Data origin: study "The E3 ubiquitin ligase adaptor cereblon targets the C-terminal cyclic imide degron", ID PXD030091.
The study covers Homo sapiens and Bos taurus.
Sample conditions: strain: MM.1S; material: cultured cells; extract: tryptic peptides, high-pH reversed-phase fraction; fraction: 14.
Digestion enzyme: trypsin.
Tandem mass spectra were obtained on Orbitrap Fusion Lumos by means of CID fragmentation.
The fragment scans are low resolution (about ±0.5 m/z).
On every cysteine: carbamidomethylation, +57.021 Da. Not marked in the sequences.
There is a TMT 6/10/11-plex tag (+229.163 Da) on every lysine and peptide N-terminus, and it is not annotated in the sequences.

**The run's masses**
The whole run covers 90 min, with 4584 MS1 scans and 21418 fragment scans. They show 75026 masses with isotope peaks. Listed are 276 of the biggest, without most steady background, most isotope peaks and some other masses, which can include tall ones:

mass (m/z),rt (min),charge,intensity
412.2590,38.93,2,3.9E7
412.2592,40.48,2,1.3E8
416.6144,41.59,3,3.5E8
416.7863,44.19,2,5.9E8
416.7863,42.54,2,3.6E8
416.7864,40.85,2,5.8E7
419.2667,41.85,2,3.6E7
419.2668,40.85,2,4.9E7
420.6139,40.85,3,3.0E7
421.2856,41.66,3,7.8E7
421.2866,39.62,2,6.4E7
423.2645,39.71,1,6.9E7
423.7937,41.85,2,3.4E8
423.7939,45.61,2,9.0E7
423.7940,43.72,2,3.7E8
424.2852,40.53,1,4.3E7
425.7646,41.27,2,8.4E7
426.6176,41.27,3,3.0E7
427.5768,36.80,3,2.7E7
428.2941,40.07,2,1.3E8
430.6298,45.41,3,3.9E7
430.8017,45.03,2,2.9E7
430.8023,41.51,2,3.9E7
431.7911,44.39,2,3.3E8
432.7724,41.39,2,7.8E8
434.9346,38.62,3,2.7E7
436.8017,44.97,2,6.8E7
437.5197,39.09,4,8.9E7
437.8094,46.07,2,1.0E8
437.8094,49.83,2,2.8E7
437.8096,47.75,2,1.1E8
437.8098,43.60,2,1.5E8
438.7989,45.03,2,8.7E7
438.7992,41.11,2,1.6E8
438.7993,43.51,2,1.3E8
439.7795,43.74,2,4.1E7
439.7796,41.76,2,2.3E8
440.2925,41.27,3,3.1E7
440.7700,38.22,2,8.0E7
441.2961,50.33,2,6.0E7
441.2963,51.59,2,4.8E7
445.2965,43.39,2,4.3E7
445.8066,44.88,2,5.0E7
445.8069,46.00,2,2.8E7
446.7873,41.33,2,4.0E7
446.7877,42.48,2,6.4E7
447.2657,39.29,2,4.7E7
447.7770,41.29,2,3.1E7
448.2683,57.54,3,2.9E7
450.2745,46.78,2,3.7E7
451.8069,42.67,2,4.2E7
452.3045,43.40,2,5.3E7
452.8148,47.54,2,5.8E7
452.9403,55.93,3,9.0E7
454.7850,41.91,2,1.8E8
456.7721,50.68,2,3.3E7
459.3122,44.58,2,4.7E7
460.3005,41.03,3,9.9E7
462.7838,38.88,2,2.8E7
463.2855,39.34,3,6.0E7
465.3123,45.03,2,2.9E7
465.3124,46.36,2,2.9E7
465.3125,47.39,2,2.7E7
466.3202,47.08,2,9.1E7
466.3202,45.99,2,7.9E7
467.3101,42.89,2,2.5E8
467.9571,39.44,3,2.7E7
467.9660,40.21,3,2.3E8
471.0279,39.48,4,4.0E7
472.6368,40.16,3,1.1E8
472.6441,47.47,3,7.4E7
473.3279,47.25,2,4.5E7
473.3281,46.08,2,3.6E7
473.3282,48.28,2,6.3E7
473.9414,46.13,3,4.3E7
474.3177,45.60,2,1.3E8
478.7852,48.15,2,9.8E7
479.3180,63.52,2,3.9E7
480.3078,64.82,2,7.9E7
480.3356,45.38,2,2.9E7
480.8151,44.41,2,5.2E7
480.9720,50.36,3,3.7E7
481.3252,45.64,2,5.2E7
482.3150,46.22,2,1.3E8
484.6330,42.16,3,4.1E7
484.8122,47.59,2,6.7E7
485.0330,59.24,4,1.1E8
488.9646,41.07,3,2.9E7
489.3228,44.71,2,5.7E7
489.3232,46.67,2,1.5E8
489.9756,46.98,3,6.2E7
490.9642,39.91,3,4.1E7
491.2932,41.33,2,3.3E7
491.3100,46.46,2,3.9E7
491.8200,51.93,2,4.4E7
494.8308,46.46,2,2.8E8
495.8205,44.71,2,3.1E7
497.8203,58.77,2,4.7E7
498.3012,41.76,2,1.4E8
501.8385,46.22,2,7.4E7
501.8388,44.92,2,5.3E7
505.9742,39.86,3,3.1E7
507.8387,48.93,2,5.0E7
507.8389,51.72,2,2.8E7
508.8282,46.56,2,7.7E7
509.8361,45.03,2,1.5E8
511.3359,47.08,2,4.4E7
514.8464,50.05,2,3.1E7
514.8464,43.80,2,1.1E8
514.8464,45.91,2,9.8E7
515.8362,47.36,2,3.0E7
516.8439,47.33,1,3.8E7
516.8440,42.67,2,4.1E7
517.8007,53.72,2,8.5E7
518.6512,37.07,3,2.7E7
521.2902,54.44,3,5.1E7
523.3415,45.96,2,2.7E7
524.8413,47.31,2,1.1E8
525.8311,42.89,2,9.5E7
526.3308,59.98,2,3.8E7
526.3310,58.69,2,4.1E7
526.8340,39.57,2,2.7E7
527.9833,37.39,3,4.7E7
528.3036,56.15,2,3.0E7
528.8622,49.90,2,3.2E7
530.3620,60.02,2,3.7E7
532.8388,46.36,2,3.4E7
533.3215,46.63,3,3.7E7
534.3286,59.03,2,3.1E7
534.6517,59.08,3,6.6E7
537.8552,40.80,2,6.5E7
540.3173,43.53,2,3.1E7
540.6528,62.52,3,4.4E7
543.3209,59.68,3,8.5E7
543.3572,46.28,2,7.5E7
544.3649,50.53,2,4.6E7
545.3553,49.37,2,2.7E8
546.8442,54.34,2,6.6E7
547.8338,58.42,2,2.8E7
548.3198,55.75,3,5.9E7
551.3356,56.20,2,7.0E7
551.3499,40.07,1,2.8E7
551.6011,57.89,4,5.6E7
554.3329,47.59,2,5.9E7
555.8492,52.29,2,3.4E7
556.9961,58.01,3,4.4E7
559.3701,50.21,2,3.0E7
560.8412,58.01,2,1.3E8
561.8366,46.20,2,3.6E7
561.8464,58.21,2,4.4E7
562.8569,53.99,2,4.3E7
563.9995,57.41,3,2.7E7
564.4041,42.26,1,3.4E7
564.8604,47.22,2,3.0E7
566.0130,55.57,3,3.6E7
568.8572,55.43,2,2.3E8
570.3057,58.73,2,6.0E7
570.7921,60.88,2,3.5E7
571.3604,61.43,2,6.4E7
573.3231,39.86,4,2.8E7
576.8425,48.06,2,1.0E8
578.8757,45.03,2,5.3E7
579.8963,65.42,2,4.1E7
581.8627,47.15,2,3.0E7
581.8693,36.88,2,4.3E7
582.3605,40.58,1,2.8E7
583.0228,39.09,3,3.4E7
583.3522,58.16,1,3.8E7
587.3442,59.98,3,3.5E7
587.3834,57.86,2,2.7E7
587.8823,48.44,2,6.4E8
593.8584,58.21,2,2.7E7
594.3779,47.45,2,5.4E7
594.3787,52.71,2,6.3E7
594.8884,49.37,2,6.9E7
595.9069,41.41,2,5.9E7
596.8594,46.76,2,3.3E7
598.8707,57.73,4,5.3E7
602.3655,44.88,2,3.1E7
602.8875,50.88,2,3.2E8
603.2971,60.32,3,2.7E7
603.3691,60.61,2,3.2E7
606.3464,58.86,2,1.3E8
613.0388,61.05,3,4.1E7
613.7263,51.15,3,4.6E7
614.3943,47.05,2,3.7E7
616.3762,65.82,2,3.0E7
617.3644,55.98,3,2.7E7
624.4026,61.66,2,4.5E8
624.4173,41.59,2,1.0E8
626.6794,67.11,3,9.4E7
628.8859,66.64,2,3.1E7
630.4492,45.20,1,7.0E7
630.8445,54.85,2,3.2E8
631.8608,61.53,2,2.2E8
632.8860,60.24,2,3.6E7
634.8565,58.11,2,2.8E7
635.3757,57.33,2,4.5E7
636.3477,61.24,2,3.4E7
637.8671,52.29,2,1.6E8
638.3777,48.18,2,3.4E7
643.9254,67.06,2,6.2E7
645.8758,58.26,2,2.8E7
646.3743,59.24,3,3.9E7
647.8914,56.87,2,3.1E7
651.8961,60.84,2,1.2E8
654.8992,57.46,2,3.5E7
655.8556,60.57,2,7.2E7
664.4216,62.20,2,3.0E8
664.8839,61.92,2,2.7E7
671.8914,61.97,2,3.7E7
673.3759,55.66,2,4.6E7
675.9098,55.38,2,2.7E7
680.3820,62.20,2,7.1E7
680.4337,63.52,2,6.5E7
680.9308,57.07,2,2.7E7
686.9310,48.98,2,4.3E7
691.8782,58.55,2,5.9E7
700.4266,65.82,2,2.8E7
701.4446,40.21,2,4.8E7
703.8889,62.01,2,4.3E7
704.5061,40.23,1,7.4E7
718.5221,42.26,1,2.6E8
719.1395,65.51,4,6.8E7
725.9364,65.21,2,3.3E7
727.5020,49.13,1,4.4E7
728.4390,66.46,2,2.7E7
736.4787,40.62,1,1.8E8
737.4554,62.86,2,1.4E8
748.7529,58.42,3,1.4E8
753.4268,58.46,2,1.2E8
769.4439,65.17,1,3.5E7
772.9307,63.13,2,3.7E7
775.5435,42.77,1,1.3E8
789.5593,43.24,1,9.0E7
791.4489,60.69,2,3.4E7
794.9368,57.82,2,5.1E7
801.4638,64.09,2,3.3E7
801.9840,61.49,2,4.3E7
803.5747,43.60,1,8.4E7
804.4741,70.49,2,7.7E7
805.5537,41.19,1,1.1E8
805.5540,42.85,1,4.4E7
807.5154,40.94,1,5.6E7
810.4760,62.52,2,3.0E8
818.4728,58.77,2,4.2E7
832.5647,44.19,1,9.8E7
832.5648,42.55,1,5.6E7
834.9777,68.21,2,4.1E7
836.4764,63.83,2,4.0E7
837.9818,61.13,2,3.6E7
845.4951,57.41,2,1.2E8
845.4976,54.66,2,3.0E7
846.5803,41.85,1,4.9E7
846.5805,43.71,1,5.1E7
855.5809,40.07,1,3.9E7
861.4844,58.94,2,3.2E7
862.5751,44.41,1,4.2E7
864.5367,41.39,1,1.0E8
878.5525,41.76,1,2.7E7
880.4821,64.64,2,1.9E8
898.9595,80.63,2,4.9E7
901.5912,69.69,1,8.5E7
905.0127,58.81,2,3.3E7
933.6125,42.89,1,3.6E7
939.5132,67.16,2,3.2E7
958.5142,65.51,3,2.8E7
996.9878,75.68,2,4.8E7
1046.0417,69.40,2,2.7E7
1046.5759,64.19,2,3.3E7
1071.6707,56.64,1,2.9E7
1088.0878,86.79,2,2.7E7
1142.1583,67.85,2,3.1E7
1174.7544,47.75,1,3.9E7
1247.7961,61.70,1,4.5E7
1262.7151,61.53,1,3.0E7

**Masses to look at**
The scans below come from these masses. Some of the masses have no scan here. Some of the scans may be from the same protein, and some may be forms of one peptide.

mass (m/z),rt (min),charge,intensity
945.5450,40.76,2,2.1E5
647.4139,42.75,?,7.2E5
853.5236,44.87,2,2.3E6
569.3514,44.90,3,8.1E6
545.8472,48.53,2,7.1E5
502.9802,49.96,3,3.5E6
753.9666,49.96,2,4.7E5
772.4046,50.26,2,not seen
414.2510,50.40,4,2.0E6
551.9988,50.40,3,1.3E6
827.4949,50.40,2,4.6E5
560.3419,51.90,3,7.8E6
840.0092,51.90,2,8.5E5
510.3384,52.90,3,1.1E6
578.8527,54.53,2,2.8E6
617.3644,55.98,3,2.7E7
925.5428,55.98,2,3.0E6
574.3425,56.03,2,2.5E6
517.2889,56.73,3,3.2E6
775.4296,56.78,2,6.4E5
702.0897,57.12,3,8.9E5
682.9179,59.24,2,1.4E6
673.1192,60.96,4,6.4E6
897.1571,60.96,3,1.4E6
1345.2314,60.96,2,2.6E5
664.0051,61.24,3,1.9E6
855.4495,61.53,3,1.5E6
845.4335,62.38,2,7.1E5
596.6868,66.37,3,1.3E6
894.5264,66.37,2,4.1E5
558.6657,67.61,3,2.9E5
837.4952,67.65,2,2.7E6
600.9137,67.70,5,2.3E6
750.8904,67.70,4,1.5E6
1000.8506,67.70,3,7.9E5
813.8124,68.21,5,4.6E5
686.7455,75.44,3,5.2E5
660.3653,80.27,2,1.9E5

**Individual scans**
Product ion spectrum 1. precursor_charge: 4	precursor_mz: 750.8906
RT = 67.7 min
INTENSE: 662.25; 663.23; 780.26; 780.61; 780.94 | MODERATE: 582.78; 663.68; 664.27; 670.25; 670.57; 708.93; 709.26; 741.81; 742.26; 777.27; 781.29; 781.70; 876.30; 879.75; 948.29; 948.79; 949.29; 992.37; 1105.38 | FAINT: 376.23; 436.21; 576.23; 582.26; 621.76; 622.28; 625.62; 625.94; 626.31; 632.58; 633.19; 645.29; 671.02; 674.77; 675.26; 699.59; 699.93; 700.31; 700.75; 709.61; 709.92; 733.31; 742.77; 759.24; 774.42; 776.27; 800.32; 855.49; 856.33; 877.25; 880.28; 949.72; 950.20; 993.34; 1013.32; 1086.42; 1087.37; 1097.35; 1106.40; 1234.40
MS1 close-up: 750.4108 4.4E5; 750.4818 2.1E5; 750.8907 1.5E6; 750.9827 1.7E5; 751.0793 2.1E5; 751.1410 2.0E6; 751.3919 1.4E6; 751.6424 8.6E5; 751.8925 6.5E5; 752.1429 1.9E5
Possible identities:
* GAFASLSELHCDKLHVDPENFR: 99%
Protein: Hemoglobin fetal subunit beta (P02081, Bos taurus) (or a close relative)
Peak assignments: 436.21 is y3; 576.23 is b4; 621.76 is b10(2+); 632.58 is y13(3+); 662.25 is y5; 670.25 is y14(3+); 709.26 is b15(3+); 776.27 is b6; 777.27 is y6; 780.26 is y17(3+) or b17(3+); 876.30 is y7; 877.25 is y7+i; 879.75 is y12(2+); 948.79 is y13(2+); 992.37 is b8; 993.34 is b8+i; 1013.32 is y8; 1105.38 is b9; 1106.40 is b9+i

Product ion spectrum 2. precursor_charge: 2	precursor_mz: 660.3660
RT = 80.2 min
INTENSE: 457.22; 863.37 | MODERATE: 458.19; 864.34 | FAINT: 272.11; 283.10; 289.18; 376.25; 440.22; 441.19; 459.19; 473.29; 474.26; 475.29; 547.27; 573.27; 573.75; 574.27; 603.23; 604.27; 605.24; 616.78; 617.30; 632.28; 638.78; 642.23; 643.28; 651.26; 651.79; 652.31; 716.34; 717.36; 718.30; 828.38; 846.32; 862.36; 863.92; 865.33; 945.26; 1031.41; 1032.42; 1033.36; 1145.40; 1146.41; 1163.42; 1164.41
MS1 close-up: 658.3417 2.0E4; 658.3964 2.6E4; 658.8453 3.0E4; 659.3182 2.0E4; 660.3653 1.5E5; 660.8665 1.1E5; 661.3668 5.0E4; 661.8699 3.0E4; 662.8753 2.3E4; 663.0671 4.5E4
Possible identities:
* ARDSGQTSIR: 80%
* something else: 20%
Protein: Transmembrane protein 134 (TMEM134, A0A452DJ18, Bos taurus), if the peptide is right
Peak assignments: 440.22 is b2-NH3; 441.19 is b2-NH3+i; 457.22 is b2; 573.27 is b9(2+); 604.27 is y5; 605.24 is y5+i; 642.23 is b4-NH3; 651.26 is parent-H2O(2+); 716.34 is b5; 717.36 is b5+i; 863.37 is y8; 1032.42 is b8; 1033.36 is b8+i; 1145.40 is b9; 1146.41 is b9+i

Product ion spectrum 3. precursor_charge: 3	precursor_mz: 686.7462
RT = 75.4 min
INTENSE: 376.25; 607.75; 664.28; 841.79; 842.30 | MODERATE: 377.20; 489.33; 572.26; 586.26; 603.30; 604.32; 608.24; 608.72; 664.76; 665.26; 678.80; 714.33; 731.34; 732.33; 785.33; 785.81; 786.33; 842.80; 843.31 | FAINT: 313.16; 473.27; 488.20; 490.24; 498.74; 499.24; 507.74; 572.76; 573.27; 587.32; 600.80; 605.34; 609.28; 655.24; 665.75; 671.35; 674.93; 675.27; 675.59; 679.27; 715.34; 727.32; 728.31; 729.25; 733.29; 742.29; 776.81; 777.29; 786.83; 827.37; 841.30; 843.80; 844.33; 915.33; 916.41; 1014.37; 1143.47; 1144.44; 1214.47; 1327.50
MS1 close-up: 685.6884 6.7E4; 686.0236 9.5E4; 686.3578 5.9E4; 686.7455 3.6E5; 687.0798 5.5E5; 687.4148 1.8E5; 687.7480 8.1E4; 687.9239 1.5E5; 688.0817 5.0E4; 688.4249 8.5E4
Possible identities:
* RVVQMLGSLGGQINK: 70%
* something else: 30%
Protein: DNA-dependent protein kinase catalytic subunit (PRKDC, P78527), if the peptide is right
Peak assignments: 376.25 is y1; 377.20 is y1+i; 473.27 is y2-NH3; 586.26 is y3-NH3; 587.32 is y3-NH3+i; 603.30 is y3; 604.32 is y3+i; 607.75 is b9(2+); 608.24 is y10(2+); 664.28 is b11(2+); 714.33 is y4-NH3; 715.34 is y4-NH3+i; 728.31 is b12(2+); 731.34 is y4; 732.33 is y4+i; 785.33 is b13(2+); 827.37 is y6-H2O; 841.79 is b14(2+)

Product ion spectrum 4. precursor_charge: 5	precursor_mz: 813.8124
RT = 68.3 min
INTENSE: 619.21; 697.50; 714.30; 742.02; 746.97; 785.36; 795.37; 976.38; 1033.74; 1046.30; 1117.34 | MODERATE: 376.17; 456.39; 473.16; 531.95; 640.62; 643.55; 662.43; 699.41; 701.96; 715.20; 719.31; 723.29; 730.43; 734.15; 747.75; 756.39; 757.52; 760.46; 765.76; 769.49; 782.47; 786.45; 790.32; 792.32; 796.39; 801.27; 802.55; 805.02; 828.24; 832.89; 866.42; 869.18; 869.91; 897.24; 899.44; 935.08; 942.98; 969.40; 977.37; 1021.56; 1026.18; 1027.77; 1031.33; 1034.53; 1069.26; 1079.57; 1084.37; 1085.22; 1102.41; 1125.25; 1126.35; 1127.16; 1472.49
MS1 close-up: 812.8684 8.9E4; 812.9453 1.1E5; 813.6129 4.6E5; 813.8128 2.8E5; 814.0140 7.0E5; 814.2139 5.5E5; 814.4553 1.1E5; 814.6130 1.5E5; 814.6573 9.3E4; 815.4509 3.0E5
Possible identities:
* TVDLGLTGNHGVVHPSLADSANKFEENTYCFGR at M+1: 90%
Protein: Complex I assembly factor ACAD9, mitochondrial (ACAD9, Q9H845)
Peak assignments: 619.21 is b10(2+); 697.50 is b12(2+) or b5-H2O; 734.15 is b20(3+); 746.97 is b13(2+); 1046.30 is y8; 1079.57 is y27(3+); 1126.35 is y17(2+); 1127.16 is b21-H2O(2+)

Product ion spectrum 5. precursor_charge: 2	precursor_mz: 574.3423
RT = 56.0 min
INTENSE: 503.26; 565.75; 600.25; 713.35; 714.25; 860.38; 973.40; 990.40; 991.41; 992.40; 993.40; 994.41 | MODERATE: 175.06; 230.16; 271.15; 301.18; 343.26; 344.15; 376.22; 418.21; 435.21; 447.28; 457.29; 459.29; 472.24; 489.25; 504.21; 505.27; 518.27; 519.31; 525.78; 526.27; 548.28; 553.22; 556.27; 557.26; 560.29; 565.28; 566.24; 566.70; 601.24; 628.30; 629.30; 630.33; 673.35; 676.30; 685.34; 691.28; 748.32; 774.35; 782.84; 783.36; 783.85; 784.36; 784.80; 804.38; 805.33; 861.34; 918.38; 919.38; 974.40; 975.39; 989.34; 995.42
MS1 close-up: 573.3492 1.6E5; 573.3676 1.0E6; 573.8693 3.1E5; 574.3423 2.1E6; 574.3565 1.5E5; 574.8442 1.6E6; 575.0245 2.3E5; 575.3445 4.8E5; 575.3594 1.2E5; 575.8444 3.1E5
Possible identities:
* NQQIFLR: 99%
Protein: Growth factor receptor-bound protein 2 (GRB2, P62993)
Peak assignments: 175.06 is y1; 271.15 is y2-NH3; 344.15 is b1; 418.21 is y3-NH3; 435.21 is y3; 472.24 is b2; 548.28 is y4; 565.75 is parent-H2O(2+); 566.24 is parent-NH3(2+); 600.25 is b3; 601.24 is b3+i; 676.30 is y5; 685.34 is a4; 713.35 is b4; 714.25 is b4+i; 804.38 is y6; 805.33 is y6+i; 860.38 is b5; 861.34 is b5+i; 973.40 is b6; 974.40 is b6+i

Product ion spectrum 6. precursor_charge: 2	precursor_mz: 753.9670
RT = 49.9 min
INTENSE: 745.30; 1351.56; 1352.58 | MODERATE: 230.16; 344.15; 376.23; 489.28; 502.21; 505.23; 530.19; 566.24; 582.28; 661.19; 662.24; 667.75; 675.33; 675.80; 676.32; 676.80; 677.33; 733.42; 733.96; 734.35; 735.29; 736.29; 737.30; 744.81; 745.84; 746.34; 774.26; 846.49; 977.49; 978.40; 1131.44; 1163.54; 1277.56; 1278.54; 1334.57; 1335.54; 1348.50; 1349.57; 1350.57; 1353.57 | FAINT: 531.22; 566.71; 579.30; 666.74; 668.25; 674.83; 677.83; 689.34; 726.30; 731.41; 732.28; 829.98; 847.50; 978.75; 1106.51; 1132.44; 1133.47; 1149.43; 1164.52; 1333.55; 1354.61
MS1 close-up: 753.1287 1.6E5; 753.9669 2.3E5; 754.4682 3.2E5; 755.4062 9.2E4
Possible identities:
* NGEMIKK: 99%
Protein: Far upstream element-binding protein 1 (FUBP1, Q96AE4) (or a close relative)
Peak assignments: 344.15 is b1; 376.23 is y1; 489.28 is y4(2+); 502.21 is a3; 530.19 is b3; 531.22 is b3+i; 566.24 is b6(2+); 582.28 is y6(2+); 661.19 is b4; 662.24 is b4+i; 733.42 is y2; 745.30 is parent-H2O(2+); 745.84 is parent-NH3(2+); 774.26 is b5; 846.49 is y3; 847.50 is y3+i; 977.49 is y4; 978.40 is y4+i; 1106.51 is y5; 1131.44 is b6; 1132.44 is b6+i; 1163.54 is y6; 1164.52 is y6+i

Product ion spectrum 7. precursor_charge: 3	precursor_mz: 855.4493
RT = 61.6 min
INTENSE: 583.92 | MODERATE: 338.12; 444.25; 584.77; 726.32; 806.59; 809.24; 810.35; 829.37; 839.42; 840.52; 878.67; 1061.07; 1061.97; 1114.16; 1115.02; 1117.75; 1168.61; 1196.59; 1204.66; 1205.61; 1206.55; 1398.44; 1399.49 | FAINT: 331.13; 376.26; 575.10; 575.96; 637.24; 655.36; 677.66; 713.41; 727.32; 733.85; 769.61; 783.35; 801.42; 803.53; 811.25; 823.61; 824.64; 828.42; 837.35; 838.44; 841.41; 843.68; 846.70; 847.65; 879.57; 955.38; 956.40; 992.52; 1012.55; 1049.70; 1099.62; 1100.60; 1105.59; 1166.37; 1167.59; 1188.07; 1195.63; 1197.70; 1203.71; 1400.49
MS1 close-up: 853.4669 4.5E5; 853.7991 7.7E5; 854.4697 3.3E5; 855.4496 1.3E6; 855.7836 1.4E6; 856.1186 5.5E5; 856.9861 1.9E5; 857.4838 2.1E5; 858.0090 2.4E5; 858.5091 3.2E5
Possible identities:
* TLPNAICVGAGDKPMNEYR: 99%
Protein: Dedicator of cytokinesis protein 2 (DOCK2, Q92608)
Peak assignments: 331.13 is b1; 338.12 is y2; 444.25 is b2; 583.92 is y7(2+); 655.36 is b4; 726.32 is b5; 727.32 is b5+i; 733.85 is y11(2+); 783.35 is y12(2+); 809.24 is y6; 839.42 is b6; 878.67 is b13(2+); 955.38 is y15(2+); 992.52 is b15(2+); 1012.55 is y16(2+); 1049.70 is b16(2+); 1061.07 is y17(2+); 1114.16 is b17(2+); 1117.75 is y18(2+); 1195.63 is b18(2+)

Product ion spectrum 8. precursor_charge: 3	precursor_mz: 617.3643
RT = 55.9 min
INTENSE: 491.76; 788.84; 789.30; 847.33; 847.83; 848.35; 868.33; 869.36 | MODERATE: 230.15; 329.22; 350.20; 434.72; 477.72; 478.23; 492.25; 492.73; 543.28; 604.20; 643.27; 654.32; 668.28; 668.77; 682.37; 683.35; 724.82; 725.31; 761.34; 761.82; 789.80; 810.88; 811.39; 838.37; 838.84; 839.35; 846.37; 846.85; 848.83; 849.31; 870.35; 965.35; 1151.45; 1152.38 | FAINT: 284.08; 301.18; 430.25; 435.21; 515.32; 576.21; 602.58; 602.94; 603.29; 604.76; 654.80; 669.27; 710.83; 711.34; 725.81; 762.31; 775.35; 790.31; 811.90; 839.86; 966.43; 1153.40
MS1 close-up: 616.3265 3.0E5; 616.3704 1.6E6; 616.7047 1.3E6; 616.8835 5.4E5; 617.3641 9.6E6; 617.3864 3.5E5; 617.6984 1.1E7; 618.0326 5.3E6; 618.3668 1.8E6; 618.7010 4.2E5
Possible identities:
* VTLRPGEPQQLQVR: 99%
Protein: Integrin beta-7 (ITGB7, P26010)
Peak assignments: 301.18 is a1; 329.22 is b1; 350.20 is b4(2+); 430.25 is b2; 434.72 is y7(2+); 491.76 is b7(2+); 515.32 is y4; 543.28 is b3; 576.21 is y10(2+); 604.76 is b9(2+); 643.27 is y5; 654.32 is y11(2+); 668.28 is b10(2+); 682.37 is b4-NH3; 683.35 is b4-NH3+i; 711.34 is y12(2+); 724.82 is b11(2+); 761.34 is y13(2+); 789.30 is b12(2+); 838.37 is b13(2+); 868.33 is y7; 869.36 is y7+i; 1151.45 is y10; 1152.38 is y10+i

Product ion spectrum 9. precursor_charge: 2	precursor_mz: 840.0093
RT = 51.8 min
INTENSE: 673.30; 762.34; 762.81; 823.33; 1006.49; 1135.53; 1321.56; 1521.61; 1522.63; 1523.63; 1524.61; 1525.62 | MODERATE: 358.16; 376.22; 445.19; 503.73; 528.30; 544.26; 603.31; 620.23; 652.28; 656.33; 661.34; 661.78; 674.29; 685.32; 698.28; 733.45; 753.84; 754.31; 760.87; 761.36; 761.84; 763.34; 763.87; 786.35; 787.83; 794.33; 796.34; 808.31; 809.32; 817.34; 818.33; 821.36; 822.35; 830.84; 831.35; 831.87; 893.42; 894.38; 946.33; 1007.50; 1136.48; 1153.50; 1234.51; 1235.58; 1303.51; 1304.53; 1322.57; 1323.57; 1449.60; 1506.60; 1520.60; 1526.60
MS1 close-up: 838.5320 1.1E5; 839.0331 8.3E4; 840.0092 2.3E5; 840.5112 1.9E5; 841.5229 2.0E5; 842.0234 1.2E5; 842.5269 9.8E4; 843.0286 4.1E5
Possible identities:
* QSVELCKK: 99%
Protein: Clathrin heavy chain 1 (CLTC, Q00610) (or a close relative)
Peak assignments: 358.16 is b1; 376.22 is y1; 445.19 is b2; 503.73 is y4(2+); 544.26 is b3; 652.28 is b7(2+) or y7-H2O(2+); 656.33 is b4-NH3; 661.34 is y7(2+); 673.30 is b4; 674.29 is b4+i; 733.45 is y2; 786.35 is b5; 830.84 is parent-H2O(2+); 893.42 is y3; 894.38 is y3+i; 946.33 is b6; 1006.49 is y4; 1007.50 is y4+i; 1135.53 is y5; 1136.48 is y5+i; 1303.51 is b7; 1304.53 is b7+i; 1321.56 is y7; 1322.57 is y7+i

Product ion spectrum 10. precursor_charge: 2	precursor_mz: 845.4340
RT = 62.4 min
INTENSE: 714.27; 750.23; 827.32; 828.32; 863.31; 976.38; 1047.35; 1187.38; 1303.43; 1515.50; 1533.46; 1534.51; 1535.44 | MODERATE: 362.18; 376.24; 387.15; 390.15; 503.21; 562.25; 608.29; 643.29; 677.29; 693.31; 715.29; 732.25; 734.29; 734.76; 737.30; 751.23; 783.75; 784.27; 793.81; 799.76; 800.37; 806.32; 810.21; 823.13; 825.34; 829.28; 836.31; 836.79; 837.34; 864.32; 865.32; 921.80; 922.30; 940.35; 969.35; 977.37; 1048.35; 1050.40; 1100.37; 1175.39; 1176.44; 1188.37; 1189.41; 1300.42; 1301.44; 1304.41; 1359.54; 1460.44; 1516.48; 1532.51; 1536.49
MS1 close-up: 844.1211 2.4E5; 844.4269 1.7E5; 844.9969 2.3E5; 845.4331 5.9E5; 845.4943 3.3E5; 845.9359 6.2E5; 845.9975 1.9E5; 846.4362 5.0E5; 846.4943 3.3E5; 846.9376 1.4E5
Possible identities:
* CLSCILAQQPDR: 99%
Protein: Tumor necrosis factor receptor type 1-associated DEATH domain protein (TRADD, Q15628)
Peak assignments: 362.18 is a1; 387.15 is y3; 390.15 is b1; 503.21 is b2; 562.25 is a3; 643.29 is y5; 714.27 is y6; 715.29 is y6+i; 732.25 is b4-H2O; 750.23 is b4; 751.23 is b4+i; 810.21 is y7-NH3; 827.32 is y7; 828.32 is y7+i; 836.31 is parent-H2O(2+); 863.31 is b5; 864.32 is b5+i; 922.30 is y8-H2O; 940.35 is y8; 976.38 is b6; 977.37 is b6+i; 1047.35 is b7; 1100.37 is y9; 1175.39 is b8; 1176.44 is b8+i; 1187.38 is y10; 1188.37 is y10+i; 1300.42 is y11; 1301.44 is y11+i; 1303.43 is b9; 1304.41 is b9+i; 1515.50 is b11; 1516.48 is b11+i

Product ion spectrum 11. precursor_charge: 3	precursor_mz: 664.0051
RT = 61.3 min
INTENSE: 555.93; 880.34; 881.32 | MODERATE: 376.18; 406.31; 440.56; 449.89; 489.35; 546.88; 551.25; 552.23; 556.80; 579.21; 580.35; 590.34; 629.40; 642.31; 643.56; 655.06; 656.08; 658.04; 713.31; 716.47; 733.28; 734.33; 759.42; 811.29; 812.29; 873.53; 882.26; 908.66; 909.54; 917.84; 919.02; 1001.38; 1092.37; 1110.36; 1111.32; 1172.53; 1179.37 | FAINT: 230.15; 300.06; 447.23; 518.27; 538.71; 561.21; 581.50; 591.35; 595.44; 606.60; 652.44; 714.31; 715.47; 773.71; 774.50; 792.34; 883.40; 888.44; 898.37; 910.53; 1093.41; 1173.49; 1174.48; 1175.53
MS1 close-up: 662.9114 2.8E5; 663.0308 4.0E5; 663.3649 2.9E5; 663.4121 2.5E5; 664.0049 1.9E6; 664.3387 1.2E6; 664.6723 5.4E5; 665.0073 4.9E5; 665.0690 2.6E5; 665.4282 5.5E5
Possible identities:
* FTTPGFPDSPYPAHAR: 99%
Protein: Suppressor of tumorigenicity 14 protein (ST14, Q9Y5Y6)
Peak assignments: 406.31 is y7(2+); 449.89 is y8(2+); 546.88 is b8(2+); 551.25 is y5 or a3; 555.93 is y10(2+); 561.21 is b3-H2O; 579.21 is b3; 590.34 is b9(2+); 629.40 is y11(2+); 733.28 is b5; 734.33 is b5+i; 811.29 is y7; 880.34 is b6; 881.32 is b6+i; 898.37 is y8; 908.66 is b15(2+); 1092.37 is b8 or y10-H2O; 1110.36 is y10; 1111.32 is y10+i

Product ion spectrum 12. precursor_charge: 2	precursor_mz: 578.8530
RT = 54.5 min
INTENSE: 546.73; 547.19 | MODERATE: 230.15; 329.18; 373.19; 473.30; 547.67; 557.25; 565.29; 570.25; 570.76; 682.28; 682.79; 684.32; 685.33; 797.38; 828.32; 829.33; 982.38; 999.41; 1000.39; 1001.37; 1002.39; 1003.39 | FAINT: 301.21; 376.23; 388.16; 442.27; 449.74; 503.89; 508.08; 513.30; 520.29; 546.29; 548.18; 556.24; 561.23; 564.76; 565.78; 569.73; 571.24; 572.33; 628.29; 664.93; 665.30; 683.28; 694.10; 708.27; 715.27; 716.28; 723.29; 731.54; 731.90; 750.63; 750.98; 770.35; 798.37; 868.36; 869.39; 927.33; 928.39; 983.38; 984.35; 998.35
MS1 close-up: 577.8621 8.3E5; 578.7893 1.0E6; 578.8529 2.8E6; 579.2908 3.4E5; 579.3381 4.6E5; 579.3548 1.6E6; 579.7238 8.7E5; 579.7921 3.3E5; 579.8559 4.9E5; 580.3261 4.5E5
Possible identities:
* VIQNLANR: 90%
Protein: RAS protein activator like-3 (RASAL3, Q86YV0)
Peak assignments: 301.21 is a1; 329.18 is b1; 442.27 is b2; 473.30 is y4; 569.73 is parent-H2O(2+); 684.32 is b4; 715.27 is y6; 716.28 is y6+i; 797.38 is b5; 798.37 is b5+i; 828.32 is y7; 829.33 is y7+i; 868.36 is b6; 982.38 is b7; 983.38 is b7+i

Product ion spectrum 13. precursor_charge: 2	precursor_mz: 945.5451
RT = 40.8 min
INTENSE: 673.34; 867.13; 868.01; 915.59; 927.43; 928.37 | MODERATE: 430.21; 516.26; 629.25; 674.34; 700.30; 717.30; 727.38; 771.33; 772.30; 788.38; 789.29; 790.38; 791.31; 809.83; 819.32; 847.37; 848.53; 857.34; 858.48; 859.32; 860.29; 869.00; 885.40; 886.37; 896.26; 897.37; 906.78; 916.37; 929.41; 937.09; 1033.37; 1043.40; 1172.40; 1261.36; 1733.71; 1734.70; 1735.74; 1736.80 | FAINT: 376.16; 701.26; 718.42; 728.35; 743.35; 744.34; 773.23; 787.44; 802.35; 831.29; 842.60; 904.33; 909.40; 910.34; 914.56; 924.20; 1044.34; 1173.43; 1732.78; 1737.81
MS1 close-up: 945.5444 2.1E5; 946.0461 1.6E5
Possible identities:
* MKEGENNKPR: 99%
Protein: Chromobox protein homolog 5 (CBX5, P45973)
Peak assignments: 629.25 is y3; 700.30 is b2-H2O; 743.35 is y4; 809.83 is b8(2+); 819.32 is a3; 847.37 is b3; 848.53 is b3+i; 857.34 is y5; 858.48 is b9(2+); 904.33 is b4; 1033.37 is b5; 1043.40 is y7; 1044.34 is y7+i; 1172.40 is y8; 1173.43 is y8+i; 1261.36 is b7

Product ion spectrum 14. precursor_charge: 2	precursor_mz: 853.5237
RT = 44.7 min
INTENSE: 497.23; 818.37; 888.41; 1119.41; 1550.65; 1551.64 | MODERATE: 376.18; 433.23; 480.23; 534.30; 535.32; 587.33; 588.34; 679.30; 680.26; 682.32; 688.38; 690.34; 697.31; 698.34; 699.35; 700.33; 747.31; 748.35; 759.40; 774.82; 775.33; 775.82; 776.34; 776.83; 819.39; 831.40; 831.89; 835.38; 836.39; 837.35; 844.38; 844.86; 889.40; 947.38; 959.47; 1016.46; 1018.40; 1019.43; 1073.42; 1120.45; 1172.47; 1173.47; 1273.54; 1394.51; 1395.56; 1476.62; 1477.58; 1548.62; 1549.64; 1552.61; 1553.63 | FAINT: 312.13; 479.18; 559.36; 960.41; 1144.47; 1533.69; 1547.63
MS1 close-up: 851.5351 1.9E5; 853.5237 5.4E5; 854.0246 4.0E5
Possible identities:
* KTAEAGGVTGK: 99%
Protein: Poly [ADP-ribose] polymerase 1 (PARP1, P09874)
Peak assignments: 376.18 is y1; 433.23 is y2; 480.23 is b5(2+); 534.30 is y3; 535.32 is y3+i; 559.36 is a1; 587.33 is b1; 588.34 is b1+i; 688.38 is b2; 690.34 is y5; 747.31 is y6; 748.35 is y6+i; 759.40 is b3; 818.37 is y7; 819.39 is y7+i; 844.38 is parent-H2O(2+); 888.41 is b4; 889.40 is b4+i; 947.38 is y8; 959.47 is b5; 960.41 is b5+i; 1016.46 is b6; 1018.40 is y9; 1019.43 is y9+i; 1073.42 is b7; 1119.41 is y10; 1120.45 is y10+i; 1172.47 is b8; 1173.47 is b8+i; 1273.54 is b9

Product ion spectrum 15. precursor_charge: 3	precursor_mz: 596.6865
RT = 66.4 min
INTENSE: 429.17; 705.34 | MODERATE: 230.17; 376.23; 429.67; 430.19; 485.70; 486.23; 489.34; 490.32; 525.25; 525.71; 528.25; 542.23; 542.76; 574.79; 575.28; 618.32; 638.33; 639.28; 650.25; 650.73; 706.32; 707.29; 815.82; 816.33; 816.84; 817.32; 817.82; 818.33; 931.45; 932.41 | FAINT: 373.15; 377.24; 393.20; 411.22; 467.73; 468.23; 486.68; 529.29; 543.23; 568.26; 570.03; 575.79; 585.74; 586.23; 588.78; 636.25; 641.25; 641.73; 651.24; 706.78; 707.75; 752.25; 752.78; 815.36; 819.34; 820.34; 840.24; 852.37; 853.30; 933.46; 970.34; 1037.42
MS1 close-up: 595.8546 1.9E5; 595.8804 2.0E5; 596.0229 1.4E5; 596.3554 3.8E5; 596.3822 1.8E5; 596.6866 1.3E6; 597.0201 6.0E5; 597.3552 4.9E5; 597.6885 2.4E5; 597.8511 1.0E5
Possible identities:
* RPQMDLISELK: 99%
Protein: Formin-like protein 1 (FMNL1, O95466)
Peak assignments: 376.23 is y1; 377.24 is y1+i; 429.17 is b5(2+); 485.70 is b6(2+); 489.34 is y2; 490.32 is y2+i; 542.23 is b7(2+); 585.74 is b8(2+); 618.32 is y3; 641.25 is b9-H2O(2+); 650.25 is b9(2+); 705.34 is y4; 706.32 is y4+i; 706.78 is b10(2+); 818.33 is y5; 819.34 is y5+i; 931.45 is y6; 932.41 is y6+i; 970.34 is b6

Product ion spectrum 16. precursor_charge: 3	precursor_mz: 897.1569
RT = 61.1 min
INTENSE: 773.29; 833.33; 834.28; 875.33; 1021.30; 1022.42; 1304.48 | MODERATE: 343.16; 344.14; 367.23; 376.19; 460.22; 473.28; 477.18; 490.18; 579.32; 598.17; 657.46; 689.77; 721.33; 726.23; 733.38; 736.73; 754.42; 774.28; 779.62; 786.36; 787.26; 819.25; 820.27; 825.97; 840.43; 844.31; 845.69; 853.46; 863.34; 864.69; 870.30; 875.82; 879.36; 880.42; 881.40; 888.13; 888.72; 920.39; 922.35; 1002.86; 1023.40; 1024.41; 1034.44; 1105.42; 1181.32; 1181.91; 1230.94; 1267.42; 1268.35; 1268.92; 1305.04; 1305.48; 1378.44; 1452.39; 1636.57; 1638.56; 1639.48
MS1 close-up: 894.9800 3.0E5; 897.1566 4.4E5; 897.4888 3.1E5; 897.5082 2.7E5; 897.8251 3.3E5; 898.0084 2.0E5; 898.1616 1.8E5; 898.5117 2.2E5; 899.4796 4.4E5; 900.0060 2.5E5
Possible identities:
* VAWVSHDSTVCLADADKK: 99%
Protein: Actin-related protein 2/3 complex subunit 1B (ARPC1B, O15143)
Peak assignments: 367.23 is y2(2+); 376.19 is y1; 657.46 is a4; 733.38 is y2; 736.73 is b11(2+); 754.42 is b5-H2O; 833.33 is y11(2+); 1002.86 is y14(2+); 1034.44 is y5; 1105.42 is y6; 1181.32 is y17(2+)

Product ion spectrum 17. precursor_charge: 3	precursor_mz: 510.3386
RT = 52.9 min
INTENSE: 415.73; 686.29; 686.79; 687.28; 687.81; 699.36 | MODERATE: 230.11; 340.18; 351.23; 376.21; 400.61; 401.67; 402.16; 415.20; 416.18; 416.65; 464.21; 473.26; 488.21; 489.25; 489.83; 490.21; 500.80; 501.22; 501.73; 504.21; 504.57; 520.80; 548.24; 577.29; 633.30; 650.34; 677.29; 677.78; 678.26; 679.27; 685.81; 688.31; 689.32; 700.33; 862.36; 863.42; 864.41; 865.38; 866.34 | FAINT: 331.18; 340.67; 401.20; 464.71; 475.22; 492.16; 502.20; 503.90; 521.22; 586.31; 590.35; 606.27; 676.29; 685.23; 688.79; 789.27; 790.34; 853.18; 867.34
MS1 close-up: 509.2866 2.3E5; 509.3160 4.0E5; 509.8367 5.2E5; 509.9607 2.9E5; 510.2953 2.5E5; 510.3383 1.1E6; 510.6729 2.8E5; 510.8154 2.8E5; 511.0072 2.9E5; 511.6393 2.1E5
Possible identities:
* KNELPLK: 95%
Protein: Zinc finger protein 608 (ZNF608, F1N312, Bos taurus)
Peak assignments: 351.23 is b2(2+); 376.21 is y1; 415.73 is b3(2+); 489.25 is y2; 504.57 is parent-H2O(3+); 520.80 is b5(2+); 577.29 is b6(2+); 586.31 is y3; 699.36 is y4; 700.33 is y4+i

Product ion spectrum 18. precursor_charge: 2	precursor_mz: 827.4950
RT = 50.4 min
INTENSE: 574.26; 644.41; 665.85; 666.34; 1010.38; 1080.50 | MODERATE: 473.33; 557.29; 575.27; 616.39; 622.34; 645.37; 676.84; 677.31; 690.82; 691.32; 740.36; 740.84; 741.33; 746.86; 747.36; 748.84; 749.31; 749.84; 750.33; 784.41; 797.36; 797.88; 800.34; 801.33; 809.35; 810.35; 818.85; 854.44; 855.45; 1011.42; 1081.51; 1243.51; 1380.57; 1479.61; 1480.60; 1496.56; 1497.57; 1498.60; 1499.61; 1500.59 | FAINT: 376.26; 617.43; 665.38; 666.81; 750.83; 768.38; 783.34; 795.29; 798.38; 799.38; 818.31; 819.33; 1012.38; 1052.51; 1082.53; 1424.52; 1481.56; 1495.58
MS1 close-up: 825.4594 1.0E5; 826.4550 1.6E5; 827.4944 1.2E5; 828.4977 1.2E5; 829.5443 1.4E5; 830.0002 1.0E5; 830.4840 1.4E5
Possible identities:
* GKPLPEYHVR: 99%
Protein: DNA-dependent protein kinase catalytic subunit (PRKDC, P78527)
Peak assignments: 557.29 is y4-NH3; 574.26 is y4; 575.27 is y4+i; 616.39 is a2; 622.34 is b7(2+); 644.41 is b2; 645.37 is b2+i; 690.82 is b8(2+); 740.36 is b9(2+); 783.34 is y6-NH3; 800.34 is y6; 801.33 is y6+i; 818.31 is parent-H2O(2+); 854.44 is b4; 855.45 is b4+i; 1010.38 is y8; 1011.42 is y8+i; 1080.50 is b6; 1081.51 is b6+i; 1243.51 is b7; 1380.57 is b8; 1479.61 is b9; 1480.60 is b9+i

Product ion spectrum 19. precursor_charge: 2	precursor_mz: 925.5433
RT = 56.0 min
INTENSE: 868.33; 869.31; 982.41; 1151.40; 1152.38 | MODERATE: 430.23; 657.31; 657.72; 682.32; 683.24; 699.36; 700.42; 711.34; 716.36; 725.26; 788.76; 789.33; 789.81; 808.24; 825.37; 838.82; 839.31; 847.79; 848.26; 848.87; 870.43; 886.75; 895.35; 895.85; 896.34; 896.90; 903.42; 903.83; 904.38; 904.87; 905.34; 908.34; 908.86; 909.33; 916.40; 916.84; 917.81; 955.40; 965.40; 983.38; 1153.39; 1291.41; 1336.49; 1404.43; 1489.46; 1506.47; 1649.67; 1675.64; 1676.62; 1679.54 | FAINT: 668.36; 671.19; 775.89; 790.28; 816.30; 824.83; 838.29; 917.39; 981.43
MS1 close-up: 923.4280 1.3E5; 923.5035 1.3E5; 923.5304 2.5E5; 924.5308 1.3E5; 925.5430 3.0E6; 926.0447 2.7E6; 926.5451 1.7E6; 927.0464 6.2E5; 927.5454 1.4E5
Same neutral mass as scan 8, at another charge and at about the same time. The peaks in common include scan 8's b2, b10(2+), b13(2+), y7 and y10.
Possible identities:
* VTLRPGEPQQLQVR: 99%
Protein: Integrin beta-7 (ITGB7, P26010)
Peak assignments: 430.23 is b2; 668.36 is b10(2+); 682.32 is b4-NH3; 699.36 is b4; 700.42 is b4+i; 788.76 is b12(2+); 825.37 is a6; 838.29 is b13(2+); 868.33 is y7; 869.31 is y7+i; 916.40 is parent-H2O(2+); 965.40 is b7-NH3; 982.41 is b7; 983.38 is b7+i; 1151.40 is y10

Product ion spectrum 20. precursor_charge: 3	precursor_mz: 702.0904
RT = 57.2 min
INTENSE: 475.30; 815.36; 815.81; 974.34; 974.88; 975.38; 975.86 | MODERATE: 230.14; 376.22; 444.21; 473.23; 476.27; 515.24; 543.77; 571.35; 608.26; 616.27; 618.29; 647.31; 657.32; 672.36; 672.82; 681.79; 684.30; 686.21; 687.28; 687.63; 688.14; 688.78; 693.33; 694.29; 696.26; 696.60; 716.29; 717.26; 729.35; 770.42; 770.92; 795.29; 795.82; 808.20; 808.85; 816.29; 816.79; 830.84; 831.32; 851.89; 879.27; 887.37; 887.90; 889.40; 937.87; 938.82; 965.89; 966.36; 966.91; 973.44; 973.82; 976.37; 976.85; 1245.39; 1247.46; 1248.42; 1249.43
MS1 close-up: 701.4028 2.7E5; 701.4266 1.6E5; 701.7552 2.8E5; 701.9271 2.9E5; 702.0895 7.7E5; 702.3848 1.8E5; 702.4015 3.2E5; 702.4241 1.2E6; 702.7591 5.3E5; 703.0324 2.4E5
Possible identities:
* TLATIKEQNGDVK: 99%
Protein: 26S proteasome non-ATPase regulatory subunit 12 (PSMD12, O00232)
Peak assignments: 376.22 is y1; 444.21 is b2; 475.30 is y2; 476.27 is y2+i; 515.24 is b3; 543.77 is b6(2+); 608.26 is b7(2+); 616.27 is b4; 647.31 is y4; 672.36 is b8(2+); 696.26 is parent-H2O(3+); 729.35 is b5 or b9(2+); 795.82 is y10(2+); 815.36 is b11(2+); 830.84 is y11(2+); 887.90 is y12(2+); 889.40 is y6

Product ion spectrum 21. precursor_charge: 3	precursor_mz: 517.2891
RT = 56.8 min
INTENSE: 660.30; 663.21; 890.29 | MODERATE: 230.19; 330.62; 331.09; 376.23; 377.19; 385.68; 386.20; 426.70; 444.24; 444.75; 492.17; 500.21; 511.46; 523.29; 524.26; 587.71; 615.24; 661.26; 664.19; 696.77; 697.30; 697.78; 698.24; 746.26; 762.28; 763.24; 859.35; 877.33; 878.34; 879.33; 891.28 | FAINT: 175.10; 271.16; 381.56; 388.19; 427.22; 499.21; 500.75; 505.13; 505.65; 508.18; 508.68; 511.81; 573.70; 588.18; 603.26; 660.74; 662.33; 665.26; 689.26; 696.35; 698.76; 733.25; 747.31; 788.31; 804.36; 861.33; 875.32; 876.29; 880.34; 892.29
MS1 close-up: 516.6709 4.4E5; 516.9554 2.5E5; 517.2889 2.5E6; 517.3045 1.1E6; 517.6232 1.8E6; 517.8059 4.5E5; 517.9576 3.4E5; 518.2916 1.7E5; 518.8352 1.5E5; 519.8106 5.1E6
Possible identities:
* FGNDVQHFK: 90%
Protein: Growth factor receptor-bound protein 2 (GRB2, P62993)
Peak assignments: 330.62 is y3(2+); 376.23 is y1; 381.56 is b5(2+); 444.24 is y5(2+); 511.46 is parent-H2O(3+); 523.29 is y2; 524.26 is y2+i; 588.18 is b8(2+); 660.30 is y3; 663.21 is b4; 664.19 is b4+i; 762.28 is b5; 763.24 is b5+i; 788.31 is y4; 890.29 is b6; 891.28 is b6+i

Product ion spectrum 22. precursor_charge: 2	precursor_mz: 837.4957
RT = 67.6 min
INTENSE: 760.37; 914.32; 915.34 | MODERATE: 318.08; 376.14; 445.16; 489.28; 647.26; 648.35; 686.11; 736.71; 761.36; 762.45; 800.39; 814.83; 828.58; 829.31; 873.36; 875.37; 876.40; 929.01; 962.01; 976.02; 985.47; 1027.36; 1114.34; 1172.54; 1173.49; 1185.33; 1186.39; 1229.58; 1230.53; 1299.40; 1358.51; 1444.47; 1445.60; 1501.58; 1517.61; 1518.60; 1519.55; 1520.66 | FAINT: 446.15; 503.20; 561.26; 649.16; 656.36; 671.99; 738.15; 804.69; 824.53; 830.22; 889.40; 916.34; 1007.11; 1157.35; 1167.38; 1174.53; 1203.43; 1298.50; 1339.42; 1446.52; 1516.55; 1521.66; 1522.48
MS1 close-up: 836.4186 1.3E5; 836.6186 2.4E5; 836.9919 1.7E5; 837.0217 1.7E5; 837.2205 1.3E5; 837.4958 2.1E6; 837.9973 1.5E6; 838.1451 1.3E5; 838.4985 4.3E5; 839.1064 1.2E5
Possible identities:
* SQGPSLDLSALK: 99%
Protein: Formin-like protein 1 (FMNL1, O95466)
Peak assignments: 376.14 is y1; 445.16 is b2; 489.28 is y2; 647.26 is y4; 686.11 is b5; 760.37 is y5; 761.36 is y5+i; 828.58 is parent-H2O(2+); 875.37 is y6; 914.32 is b7; 1027.36 is b8; 1114.34 is b9; 1157.35 is a10; 1167.38 is b10-H2O; 1172.54 is y9; 1229.58 is y10; 1298.50 is b11

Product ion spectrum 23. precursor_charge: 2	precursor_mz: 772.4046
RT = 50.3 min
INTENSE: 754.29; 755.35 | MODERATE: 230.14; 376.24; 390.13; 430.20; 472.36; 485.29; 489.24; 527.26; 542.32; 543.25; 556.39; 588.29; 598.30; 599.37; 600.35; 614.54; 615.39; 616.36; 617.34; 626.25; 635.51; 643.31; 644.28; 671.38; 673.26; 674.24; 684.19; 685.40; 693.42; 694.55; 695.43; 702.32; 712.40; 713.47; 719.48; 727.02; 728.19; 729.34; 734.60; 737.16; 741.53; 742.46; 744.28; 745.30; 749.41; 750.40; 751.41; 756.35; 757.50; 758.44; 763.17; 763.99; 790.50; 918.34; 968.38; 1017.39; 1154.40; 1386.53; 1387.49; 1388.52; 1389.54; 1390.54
Possible identities:
* CHVQTIQLCR: 99%
Protein: Pescadillo homolog (PES1, O00541)
Peak assignments: 390.13 is b1; 430.20 is y3-H2O; 527.26 is b2; 598.30 is a3; 626.25 is b3; 737.16 is b4-NH3; 754.29 is b4; 763.17 is parent-H2O(2+); 790.50 is y6; 918.34 is y7; 968.38 is b6; 1017.39 is y8; 1154.40 is y9

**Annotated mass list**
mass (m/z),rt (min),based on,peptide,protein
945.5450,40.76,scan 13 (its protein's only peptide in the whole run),MKEGENNKPR,CBX5 (rests on one peptide)
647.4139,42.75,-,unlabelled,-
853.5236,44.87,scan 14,KTAEAGGVTGK,PARP1
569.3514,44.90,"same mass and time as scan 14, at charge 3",KTAEAGGVTGK,PARP1
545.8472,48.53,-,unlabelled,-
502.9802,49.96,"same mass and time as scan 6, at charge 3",NGEMIKK,FUBP1 (or a close relative)
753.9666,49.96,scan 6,NGEMIKK,FUBP1 (or a close relative)
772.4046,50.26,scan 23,CHVQTIQLCR,PES1
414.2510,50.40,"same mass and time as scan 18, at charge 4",GKPLPEYHVR,PRKDC
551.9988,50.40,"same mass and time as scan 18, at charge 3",GKPLPEYHVR,PRKDC
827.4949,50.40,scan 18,GKPLPEYHVR,PRKDC
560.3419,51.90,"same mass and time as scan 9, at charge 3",QSVELCKK,CLTC (or a close relative)
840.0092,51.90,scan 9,QSVELCKK,CLTC (or a close relative)
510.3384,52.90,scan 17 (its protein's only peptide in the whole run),KNELPLK,ZNF608 (rests on one peptide)
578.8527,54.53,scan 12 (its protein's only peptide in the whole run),VIQNLANR,RASAL3 (rests on one peptide)
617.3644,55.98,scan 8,VTLRPGEPQQLQVR,ITGB7
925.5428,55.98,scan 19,VTLRPGEPQQLQVR,ITGB7
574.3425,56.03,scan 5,NQQIFLR,GRB2
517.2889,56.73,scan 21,FGNDVQHFK,GRB2
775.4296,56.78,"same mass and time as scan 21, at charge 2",FGNDVQHFK,GRB2
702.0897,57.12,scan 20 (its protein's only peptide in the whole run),TLATIKEQNGDVK,PSMD12 (rests on one peptide)
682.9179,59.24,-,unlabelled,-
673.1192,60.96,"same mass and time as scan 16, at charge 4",VAWVSHDSTVCLADADKK,ARPC1B
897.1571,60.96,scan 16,VAWVSHDSTVCLADADKK,ARPC1B
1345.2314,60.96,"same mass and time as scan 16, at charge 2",VAWVSHDSTVCLADADKK,ARPC1B
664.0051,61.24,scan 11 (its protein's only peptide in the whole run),FTTPGFPDSPYPAHAR,ST14 (rests on one peptide)
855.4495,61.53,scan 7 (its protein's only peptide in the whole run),TLPNAICVGAGDKPMNEYR,DOCK2 (rests on one peptide)
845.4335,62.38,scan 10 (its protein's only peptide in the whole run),CLSCILAQQPDR,TRADD (rests on one peptide)
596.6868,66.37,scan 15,RPQMDLISELK,FMNL1
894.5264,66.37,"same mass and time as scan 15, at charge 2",RPQMDLISELK,FMNL1
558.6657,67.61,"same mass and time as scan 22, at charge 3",SQGPSLDLSALK,FMNL1
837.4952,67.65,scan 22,SQGPSLDLSALK,FMNL1
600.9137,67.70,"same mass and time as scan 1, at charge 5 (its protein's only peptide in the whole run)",GAFASLSELHCDKLHVDPENFR,Hemoglobin fetal subunit beta (P02081) (or a close relative) (rests on one peptide)
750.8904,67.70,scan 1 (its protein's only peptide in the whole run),GAFASLSELHCDKLHVDPENFR,Hemoglobin fetal subunit beta (P02081) (or a close relative) (rests on one peptide)
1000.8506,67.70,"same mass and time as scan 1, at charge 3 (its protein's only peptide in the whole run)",GAFASLSELHCDKLHVDPENFR,Hemoglobin fetal subunit beta (P02081) (or a close relative) (rests on one peptide)
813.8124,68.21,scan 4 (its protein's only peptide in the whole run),TVDLGLTGNHGVVHPSLADSANKFEENTYCFGR at M+1,ACAD9 (rests on one peptide)
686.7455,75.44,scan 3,RVVQMLGSLGGQINK (uncertain),"PRKDC, if the peptide is right"
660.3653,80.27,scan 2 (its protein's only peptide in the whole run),ARDSGQTSIR (uncertain),"TMEM134, if the peptide is right (rests on one peptide)"

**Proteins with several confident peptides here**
- Scans 5 and 21: 2 peptides of Growth factor receptor-bound protein 2 (GRB2, P62993). These scans cover residues 101-109 and 143-149 of its 217 residues.
- Scans 15 and 22: 2 peptides of Formin-like protein 1 (FMNL1, O95466). These scans cover residues 685-696 and 1037-1047 of its 1100 residues.